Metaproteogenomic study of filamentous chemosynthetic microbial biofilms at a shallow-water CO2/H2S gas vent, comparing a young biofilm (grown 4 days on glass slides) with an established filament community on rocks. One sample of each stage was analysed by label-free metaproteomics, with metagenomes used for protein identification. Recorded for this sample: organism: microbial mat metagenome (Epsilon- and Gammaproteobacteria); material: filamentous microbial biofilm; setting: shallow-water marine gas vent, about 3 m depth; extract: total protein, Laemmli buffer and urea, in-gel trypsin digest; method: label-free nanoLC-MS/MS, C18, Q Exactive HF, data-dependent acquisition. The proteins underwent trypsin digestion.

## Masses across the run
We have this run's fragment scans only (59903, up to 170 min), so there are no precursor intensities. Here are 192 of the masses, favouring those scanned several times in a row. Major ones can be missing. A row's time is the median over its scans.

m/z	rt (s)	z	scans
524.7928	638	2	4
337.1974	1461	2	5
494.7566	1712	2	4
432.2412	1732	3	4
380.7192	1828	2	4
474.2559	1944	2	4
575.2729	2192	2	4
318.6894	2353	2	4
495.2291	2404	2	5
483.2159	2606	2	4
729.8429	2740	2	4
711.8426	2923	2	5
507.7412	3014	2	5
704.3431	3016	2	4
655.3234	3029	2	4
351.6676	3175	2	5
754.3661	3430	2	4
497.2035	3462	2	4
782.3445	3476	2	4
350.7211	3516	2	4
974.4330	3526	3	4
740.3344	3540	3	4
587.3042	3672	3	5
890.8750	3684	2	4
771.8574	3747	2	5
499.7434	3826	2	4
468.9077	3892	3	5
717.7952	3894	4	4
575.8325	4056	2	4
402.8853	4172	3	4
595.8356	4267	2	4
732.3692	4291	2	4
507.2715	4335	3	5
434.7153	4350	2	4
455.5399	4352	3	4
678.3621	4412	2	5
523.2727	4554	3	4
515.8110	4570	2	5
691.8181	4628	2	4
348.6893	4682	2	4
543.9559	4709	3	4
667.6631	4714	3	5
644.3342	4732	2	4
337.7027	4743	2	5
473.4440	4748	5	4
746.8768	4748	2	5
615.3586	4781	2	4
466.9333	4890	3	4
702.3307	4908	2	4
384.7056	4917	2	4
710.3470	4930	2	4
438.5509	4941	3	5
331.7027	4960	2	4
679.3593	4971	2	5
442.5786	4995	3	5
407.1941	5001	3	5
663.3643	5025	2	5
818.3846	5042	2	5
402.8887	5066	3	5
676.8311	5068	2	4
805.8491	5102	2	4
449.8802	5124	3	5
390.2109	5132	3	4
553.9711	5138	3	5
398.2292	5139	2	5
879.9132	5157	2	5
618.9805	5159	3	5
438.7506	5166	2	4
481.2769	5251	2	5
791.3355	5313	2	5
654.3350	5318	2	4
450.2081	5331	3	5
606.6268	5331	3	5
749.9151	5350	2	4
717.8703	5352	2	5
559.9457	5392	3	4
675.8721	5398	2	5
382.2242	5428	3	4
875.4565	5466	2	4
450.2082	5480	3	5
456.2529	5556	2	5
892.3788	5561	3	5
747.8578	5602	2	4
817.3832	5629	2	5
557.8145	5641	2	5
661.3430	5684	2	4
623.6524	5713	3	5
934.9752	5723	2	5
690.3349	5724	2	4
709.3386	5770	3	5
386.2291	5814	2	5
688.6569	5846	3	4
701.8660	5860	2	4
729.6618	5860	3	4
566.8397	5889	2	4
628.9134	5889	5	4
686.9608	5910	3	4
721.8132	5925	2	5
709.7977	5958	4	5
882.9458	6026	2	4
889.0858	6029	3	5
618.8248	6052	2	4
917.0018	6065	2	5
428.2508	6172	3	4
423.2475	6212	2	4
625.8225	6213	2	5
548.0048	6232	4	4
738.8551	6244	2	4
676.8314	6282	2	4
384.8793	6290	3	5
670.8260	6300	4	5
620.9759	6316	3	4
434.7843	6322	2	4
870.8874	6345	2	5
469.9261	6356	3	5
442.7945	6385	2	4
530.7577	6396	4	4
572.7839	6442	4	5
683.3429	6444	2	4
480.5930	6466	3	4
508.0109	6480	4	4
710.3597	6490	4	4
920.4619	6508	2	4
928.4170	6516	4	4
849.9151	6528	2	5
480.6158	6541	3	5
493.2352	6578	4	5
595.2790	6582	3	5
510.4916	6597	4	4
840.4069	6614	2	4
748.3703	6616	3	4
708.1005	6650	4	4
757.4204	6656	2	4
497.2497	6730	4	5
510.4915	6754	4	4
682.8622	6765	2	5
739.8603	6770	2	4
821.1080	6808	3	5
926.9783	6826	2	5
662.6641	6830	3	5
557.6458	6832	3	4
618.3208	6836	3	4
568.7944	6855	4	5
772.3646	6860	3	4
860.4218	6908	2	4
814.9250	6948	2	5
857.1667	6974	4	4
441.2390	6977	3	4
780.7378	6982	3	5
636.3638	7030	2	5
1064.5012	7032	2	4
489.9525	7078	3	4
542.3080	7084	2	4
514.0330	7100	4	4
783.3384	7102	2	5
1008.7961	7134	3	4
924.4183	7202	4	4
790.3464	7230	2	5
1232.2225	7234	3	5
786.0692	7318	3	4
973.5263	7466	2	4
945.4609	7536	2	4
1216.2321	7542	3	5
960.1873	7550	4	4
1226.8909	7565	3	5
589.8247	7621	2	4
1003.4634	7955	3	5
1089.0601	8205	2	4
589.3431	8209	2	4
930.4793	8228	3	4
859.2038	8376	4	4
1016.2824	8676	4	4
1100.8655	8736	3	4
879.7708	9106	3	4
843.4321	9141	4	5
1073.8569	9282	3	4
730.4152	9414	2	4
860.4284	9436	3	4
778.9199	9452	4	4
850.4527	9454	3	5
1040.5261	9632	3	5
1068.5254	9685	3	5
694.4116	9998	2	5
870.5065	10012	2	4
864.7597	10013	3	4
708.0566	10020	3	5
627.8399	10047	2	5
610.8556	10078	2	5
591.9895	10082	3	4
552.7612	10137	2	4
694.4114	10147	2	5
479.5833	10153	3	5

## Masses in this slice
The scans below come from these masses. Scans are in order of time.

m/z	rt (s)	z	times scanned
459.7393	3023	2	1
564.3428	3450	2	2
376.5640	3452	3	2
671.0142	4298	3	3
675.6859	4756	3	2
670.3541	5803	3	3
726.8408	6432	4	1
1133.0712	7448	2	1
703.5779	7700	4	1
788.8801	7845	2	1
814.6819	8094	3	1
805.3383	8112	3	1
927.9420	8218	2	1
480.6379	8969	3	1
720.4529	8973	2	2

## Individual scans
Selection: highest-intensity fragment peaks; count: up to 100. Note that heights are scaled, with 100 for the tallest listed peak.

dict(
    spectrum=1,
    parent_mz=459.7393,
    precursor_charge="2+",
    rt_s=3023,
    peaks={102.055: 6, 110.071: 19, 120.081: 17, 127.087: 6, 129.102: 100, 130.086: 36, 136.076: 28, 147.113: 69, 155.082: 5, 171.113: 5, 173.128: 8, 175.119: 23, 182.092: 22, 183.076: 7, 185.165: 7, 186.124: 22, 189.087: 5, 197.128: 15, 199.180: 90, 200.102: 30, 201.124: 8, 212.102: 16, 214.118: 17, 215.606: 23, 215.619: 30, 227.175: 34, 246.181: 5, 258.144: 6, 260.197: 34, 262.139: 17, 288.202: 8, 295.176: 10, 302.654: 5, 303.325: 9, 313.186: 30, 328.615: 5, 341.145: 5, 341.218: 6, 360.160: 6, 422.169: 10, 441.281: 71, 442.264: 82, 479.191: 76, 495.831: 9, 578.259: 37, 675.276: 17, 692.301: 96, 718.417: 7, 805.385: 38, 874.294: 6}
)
Fragment annotation:
ion	m/z
y1-18	129.102
y1-17	130.086
y1	147.113
internal-NV-28	186.124
a2	199.180
internal-NV	214.118
b2	227.175
y2	262.139
b3	341.218
y3	422.169
y4	479.191
y5	578.259
y6-17	675.276
y6	692.301
y7	805.385
Candidate peptides:
1. LLNVGC(+57.02)DK (near certain, 99%)

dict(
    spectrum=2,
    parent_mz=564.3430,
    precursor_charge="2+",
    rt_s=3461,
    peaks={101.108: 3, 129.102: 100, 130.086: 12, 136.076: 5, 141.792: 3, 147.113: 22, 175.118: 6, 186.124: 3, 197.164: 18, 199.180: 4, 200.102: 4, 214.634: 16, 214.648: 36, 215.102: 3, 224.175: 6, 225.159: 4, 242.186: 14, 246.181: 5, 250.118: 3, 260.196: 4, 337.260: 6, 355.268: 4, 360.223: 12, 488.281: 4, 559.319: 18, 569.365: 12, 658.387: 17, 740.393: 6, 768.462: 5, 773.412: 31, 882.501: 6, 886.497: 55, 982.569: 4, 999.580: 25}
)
Fragment annotation:
ion	m/z
a1	101.108
y1-18	129.102
y1-17	130.086
y1	147.113
internal-AQ	200.102
internal-DV	215.102
b2-18	224.175
b2-17	225.159
b2	242.186
y2	246.181
b3-18	337.260
b3	355.268
y3	360.223
y4	488.281
y5	559.319
b5	569.365
y6	658.387
b7	768.462
y7	773.412
b8	882.501
y8	886.497
y9	999.580
Candidate peptides:
1. KLIDVAQNVK (near certain, 99%)

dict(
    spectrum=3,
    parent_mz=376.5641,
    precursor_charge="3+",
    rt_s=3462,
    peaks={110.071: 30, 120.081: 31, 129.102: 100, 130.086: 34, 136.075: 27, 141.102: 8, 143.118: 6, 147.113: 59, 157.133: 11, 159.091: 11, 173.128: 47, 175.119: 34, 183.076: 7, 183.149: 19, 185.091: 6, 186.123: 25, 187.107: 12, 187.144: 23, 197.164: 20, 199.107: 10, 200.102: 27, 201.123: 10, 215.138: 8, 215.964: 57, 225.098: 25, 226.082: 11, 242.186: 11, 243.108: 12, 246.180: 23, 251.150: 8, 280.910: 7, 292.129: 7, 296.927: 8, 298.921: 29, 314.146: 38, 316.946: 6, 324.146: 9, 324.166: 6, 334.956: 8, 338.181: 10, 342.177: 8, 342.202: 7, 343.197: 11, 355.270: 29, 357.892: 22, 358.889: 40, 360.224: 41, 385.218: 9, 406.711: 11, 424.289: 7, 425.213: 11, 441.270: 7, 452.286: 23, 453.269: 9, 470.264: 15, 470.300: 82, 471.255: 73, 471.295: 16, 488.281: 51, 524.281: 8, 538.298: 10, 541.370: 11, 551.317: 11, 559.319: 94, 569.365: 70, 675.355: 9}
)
Same neutral mass as scan 2, in a different charge state and at about the same time. Recurring here: that scan's b2, b3, b5, y1, y2, y3, y4 and y5.
Fragment annotation:
ion	m/z
y1-18	129.102
y1-17	130.086
y1	147.113
internal-AQ	200.102
b2	242.186
internal-QN	243.108
y2	246.180
internal-AQN	314.146
internal-QNV	342.177
internal-LID	342.202
y3-17	343.197
b3	355.270
y3	360.224
internal-LIDV	441.270
b4-18	452.286
b4-17	453.269
b4	470.300
y4-17	471.255
y4	488.281
a5	541.370
y5	559.319
b5	569.365
Candidate peptides:
1. KLIDVAQNVK (near certain, 99%)

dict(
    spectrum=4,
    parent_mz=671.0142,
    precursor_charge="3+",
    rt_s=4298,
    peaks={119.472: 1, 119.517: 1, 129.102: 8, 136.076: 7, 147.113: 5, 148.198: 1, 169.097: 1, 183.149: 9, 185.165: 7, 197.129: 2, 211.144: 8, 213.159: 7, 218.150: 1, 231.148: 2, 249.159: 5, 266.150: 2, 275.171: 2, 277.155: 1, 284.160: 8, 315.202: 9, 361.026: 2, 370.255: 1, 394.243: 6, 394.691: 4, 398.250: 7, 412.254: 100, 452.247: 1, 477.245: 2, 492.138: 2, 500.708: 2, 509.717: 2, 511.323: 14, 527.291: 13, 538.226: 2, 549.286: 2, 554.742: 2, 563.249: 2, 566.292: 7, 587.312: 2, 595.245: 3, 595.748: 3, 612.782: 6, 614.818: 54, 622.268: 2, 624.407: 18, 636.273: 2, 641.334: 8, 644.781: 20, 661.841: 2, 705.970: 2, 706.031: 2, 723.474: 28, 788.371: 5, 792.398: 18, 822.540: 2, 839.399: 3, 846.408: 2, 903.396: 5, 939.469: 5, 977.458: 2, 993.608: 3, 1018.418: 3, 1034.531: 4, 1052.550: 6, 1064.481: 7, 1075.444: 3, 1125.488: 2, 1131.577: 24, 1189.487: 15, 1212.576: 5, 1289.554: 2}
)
Fragment annotation:
ion	m/z
y1-18	129.102
y1	147.113
y2	218.150
internal-PPA	266.150
y3	315.202
a3	370.255
y4-18	394.243
b3	398.250
y4	412.254
internal-DNM(+15.99)D	492.138
y5	511.323
y6	624.407
Candidate peptides:
1. RQLDNM(+15.99)DDGNVIIVPPAK (likely, 75%)
2. RQLDNM(+15.99)DDGNIVIVPPAK (long shot, 15%)
The order of two neighbouring residues is in doubt.

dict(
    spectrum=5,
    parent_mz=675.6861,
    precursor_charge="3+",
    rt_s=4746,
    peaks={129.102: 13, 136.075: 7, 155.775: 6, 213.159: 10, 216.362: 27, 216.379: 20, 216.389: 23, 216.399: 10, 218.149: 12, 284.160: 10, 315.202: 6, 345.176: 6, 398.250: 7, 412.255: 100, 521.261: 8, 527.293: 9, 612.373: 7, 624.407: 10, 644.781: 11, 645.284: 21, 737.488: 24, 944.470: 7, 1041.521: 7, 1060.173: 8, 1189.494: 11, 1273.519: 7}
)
Fragment annotation: nothing assigned
Candidate peptides: unidentified

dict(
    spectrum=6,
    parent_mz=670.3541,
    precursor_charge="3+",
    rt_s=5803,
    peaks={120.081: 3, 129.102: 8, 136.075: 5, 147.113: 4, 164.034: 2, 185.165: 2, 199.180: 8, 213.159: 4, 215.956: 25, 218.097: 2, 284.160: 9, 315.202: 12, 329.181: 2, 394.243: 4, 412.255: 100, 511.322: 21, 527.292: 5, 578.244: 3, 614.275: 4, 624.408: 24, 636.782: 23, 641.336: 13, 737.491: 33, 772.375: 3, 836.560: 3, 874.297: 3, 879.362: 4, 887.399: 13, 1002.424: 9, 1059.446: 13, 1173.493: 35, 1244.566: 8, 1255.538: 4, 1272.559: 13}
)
Fragment annotation:
ion	m/z
y1-18	129.102
y1	147.113
internal-VI-28	185.165
internal-VI	213.159
y3	315.202
y4-18	394.243
y4	412.255
y5	511.322
b4	527.292
b10-18^2+	578.244
y6	624.408
b11^2+	636.782
b5	641.336
y7	737.491
b6	772.375
y8	836.560
b7	887.399
b8	1002.424
b9	1059.446
b10	1173.493
a11	1244.566
b11-17	1255.538
b11	1272.559
Candidate peptides:
1. RQLD(+14.02)NMDDGNVIIVPPAK (likely, 65%)
2. R(+14.02)QLDNMDDGNVIIVPPAK (long shot, 25%)
The fragments leave the site open.

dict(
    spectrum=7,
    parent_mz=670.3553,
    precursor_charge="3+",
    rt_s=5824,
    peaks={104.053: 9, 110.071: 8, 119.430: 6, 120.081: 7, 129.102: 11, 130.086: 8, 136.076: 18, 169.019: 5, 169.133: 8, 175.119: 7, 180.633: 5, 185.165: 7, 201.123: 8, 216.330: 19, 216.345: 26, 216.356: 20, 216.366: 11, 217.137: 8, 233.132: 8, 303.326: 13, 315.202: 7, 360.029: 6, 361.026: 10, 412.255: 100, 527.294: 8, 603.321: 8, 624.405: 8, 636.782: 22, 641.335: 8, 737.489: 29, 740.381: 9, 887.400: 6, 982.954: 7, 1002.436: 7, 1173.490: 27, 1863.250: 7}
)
Fragment annotation:
ion	m/z
imm. M	104.053
y1-18	129.102
y1-17	130.086
y2-17	201.123
y3	315.202
y4	412.255
b4	527.294
y6	624.405
b11^2+	636.782
b5	641.335
y7	737.489
b7	887.400
b8	1002.436
b10	1173.490
Candidate peptides:
1. RQLD(+14.02)NMDDGNVIIVPPAK (likely, 65%)
2. R(+14.02)QLDNMDDGNVIIVPPAK (long shot, 25%)
The fragments leave the site open.

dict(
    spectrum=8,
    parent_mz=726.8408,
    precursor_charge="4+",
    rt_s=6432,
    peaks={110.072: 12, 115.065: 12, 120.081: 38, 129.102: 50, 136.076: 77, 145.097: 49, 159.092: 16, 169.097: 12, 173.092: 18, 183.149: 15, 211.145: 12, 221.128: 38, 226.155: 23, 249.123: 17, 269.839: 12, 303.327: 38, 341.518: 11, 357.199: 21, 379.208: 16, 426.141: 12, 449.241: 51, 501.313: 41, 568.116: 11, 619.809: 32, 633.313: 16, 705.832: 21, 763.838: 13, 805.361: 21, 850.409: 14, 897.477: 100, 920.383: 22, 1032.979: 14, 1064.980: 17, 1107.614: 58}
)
Fragment annotation: nothing assigned
Candidate peptides: unknown

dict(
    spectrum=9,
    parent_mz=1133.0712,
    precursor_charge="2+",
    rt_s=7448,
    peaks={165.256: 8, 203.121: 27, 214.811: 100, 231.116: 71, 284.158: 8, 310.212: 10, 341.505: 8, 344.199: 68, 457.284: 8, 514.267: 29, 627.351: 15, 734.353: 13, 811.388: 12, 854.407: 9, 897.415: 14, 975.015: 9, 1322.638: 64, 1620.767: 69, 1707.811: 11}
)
Fragment annotation:
ion	m/z
b3	344.199
b4	457.284
b6-18	627.351
y6	734.353
y16^2+	854.407
y7	897.415
y12	1322.638
y15	1620.767
y16	1707.811
Candidate peptides:
1. MLVLTSPSNPTGAVYSEEELK (very likely, 90%)

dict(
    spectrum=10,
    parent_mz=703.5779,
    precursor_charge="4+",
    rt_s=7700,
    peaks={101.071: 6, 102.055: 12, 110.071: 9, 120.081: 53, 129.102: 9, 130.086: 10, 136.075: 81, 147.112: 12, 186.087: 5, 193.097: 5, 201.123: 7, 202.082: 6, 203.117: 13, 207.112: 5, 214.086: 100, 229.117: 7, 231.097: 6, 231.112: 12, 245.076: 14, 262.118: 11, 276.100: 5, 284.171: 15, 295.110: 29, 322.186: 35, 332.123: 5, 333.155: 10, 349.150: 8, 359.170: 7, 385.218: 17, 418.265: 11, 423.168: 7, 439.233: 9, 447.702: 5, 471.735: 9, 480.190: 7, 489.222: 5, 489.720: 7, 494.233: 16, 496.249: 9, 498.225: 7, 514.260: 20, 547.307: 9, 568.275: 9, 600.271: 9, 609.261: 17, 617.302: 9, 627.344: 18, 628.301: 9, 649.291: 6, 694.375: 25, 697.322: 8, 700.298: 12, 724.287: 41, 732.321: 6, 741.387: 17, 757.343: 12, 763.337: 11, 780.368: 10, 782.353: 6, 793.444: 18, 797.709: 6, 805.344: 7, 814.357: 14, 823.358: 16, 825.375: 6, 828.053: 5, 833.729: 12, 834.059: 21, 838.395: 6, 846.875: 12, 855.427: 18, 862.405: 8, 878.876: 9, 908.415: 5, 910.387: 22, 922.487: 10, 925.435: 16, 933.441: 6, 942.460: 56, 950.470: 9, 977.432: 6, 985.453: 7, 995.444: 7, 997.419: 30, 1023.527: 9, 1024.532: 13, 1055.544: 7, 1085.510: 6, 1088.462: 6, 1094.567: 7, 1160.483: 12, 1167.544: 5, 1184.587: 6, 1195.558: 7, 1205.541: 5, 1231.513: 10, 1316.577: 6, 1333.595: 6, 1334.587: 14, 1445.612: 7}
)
Fragment annotation: nothing assigned
Candidate peptides: not identified

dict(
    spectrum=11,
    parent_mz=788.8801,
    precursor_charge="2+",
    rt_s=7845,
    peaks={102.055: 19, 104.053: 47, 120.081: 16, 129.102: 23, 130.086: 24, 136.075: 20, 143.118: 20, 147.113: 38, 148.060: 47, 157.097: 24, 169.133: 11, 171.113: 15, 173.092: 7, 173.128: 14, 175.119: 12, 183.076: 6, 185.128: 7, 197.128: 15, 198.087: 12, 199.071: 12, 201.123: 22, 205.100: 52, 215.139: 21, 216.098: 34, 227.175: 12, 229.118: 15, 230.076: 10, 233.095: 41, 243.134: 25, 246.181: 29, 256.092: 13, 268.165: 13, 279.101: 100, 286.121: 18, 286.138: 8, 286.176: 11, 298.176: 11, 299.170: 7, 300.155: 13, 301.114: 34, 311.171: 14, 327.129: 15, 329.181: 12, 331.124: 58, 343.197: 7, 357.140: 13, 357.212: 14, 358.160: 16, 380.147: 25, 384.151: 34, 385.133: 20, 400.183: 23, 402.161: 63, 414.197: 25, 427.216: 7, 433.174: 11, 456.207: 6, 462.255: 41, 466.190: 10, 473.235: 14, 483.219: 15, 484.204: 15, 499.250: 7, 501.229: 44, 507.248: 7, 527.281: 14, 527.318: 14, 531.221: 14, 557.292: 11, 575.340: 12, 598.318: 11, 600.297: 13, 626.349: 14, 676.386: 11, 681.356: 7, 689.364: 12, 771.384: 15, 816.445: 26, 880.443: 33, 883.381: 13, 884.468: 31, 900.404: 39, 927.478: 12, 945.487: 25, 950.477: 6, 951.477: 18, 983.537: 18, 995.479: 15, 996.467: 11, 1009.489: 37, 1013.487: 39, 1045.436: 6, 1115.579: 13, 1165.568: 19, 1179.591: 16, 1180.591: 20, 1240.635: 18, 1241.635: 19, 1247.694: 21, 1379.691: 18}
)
Fragment annotation:
ion	m/z
imm. E	102.055
imm. M	104.053
y1	148.060
b2-18	198.087
b2-17	199.071
b2	216.098
internal-LAT-18	268.165
y2	279.101
internal-DAV	286.138
internal-LAT	286.176
internal-GQL	299.170
internal-NDA	301.114
b3	331.124
y3	380.147
b4-18	384.151
b4-17	385.133
internal-NDAV	400.183
b4	402.161
internal-DGQL	414.197
y4-18	433.174
a5	473.235
b5-18	483.219
b5-17	484.204
b5	501.229
b6	600.297
b9-17	883.381
b9	900.404
b10-18	995.479
b10-17	996.467
b10	1013.487
b12-18	1179.591
b12-17	1180.591
Candidate peptides:
1. TNDAVVDGQLLATME (near certain, 99%)

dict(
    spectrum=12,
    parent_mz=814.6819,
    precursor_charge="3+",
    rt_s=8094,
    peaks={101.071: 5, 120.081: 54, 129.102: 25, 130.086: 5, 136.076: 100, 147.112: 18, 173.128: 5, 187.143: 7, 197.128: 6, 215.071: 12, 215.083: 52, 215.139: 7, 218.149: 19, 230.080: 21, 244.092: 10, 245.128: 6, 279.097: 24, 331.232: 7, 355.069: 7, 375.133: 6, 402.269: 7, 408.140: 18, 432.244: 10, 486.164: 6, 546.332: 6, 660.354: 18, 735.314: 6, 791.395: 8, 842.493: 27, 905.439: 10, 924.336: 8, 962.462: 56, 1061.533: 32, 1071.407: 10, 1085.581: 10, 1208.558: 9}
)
Fragment annotation: nothing assigned
Candidate peptides: no peptide assigned

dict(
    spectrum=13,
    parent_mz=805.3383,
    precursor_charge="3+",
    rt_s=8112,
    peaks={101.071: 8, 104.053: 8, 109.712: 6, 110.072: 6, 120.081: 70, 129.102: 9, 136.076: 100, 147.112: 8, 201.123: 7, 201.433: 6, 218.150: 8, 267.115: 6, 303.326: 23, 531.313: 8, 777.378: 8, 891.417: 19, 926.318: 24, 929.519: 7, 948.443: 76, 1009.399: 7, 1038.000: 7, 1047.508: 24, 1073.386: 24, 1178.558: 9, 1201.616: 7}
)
Fragment annotation:
ion	m/z
imm. M	104.053
imm. F	120.081
y1-18	129.102
imm. Y	136.076
y1	147.112
y2-17	201.123
y2	218.150
y5	531.313
y7	777.378
y8	891.417
b8	926.318
y9	948.443
y10	1047.508
b9	1073.386
y11	1178.558
Candidate peptides:
1. YDDM(+15.99)NEAAFYMVGNMDEAIAK (near certain, 99%)

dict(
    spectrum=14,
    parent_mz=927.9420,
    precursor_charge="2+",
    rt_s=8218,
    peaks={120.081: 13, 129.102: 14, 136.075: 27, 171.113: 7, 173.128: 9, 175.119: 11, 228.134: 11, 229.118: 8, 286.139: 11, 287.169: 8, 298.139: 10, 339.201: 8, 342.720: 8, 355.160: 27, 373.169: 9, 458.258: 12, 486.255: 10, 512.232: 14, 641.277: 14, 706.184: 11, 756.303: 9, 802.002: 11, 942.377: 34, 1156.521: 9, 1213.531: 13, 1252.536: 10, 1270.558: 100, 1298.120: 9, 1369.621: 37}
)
Fragment annotation:
ion	m/z
y1-18	129.102
imm. Y	136.075
b2	171.113
internal-LD	229.118
b3	286.139
b4-18	355.160
b4	373.169
a5	458.258
b5	486.255
y4	512.232
y5	641.277
y6	756.303
y7	942.377
y9	1156.521
y10	1213.531
y11-18	1252.536
y11	1270.558
y12	1369.621
Candidate peptides:
1. GLDSLVGGTIWDEYSDK (likely, 75%)
2. GIDSLVGGTIWDEYSDK (long shot, 25%)
The I/L forms fit the peaks equally well.

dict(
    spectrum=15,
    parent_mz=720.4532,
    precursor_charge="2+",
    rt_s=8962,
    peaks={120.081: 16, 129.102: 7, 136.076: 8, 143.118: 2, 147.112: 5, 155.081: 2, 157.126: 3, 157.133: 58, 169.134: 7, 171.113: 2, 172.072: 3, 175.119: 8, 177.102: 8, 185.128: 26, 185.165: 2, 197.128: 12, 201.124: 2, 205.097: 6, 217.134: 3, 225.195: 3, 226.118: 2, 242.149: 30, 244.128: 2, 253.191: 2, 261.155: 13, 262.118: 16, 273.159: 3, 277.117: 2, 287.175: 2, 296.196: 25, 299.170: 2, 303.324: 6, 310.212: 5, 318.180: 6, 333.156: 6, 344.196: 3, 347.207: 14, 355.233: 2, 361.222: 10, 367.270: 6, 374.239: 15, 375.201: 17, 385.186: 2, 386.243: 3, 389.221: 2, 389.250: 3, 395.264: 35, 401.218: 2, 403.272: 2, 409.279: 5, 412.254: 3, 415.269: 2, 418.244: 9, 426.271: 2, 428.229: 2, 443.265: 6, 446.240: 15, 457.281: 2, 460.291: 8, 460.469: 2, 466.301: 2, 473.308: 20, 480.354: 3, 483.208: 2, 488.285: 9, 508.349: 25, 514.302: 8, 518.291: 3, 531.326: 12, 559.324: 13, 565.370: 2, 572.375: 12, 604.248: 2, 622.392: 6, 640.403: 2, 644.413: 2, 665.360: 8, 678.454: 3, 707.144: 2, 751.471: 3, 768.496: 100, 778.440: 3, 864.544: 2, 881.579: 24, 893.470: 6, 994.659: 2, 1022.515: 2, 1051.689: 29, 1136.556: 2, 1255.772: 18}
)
Fragment annotation:
ion	m/z
imm. F	120.081
y1-18	129.102
internal-IG-28	143.118
y1	147.112
a2	157.133
internal-PV-28	169.134
internal-IG	171.113
internal-GF-28	177.102
b2	185.128
internal-PV	197.128
internal-GF	205.097
b3	242.149
y2-17	244.128
y2	261.155
internal-GFG	262.118
internal-PVV	296.196
internal-IPV	310.212
internal-IGF	318.180
a4	361.222
y3	374.239
internal-IGFG	375.201
b4	389.221
internal-PVVV	395.264
internal-IPVV	409.279
a5	418.244
internal-VVIN	426.271
b5-18	428.229
b5	446.240
y4	473.308
internal-PVVVI	508.349
a6	531.326
b6	559.324
y5	572.375
internal-PVVVIN	622.392
y7-17	751.471
y7	768.496
y8	881.579
y9	994.659
y10	1051.689
y12	1255.772
Candidate peptides:
1. AIGFGLIPVVVINK (near certain, 99%)

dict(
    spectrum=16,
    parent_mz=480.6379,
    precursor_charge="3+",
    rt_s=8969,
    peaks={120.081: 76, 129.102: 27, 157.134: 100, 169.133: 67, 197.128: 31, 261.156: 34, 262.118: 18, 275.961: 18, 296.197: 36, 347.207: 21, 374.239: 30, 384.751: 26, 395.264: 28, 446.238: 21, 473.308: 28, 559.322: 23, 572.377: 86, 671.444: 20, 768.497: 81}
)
Same neutral mass as scan 15, in a different charge state and at about the same time. The peaks in common include scan 15's b5, b6, y2, y3, y4, y5 and y7.
Fragment annotation:
ion	m/z
imm. F	120.081
y1-18	129.102
a2	157.134
internal-PV-28	169.133
internal-PV	197.128
y2	261.156
internal-GFG	262.118
internal-PVV	296.197
y3	374.239
y7^2+	384.751
internal-PVVV	395.264
b5	446.238
y4	473.308
b6	559.322
y5	572.377
y6	671.444
y7	768.497
Candidate peptides:
1. AIGFGLIPVVVINK (near certain, 99%)

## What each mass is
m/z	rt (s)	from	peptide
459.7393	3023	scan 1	LLNVGC(+57.02)DK
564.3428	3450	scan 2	KLIDVAQNVK
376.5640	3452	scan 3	KLIDVAQNVK
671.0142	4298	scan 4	RQLDNM(+15.99)DDGNVIIVPPAK (uncertain)
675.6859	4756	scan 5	unassigned
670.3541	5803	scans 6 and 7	RQLD(+14.02)NMDDGNVIIVPPAK (site uncertain)
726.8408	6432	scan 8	unassigned
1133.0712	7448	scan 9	MLVLTSPSNPTGAVYSEEELK
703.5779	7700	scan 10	unassigned
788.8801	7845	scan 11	TNDAVVDGQLLATME
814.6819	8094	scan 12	unassigned
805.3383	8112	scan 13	YDDM(+15.99)NEAAFYMVGNMDEAIAK
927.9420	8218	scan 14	GLDSLVGGTIWDEYSDK (I or L uncertain)
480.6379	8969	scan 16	AIGFGLIPVVVINK
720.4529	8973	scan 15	AIGFGLIPVVVINK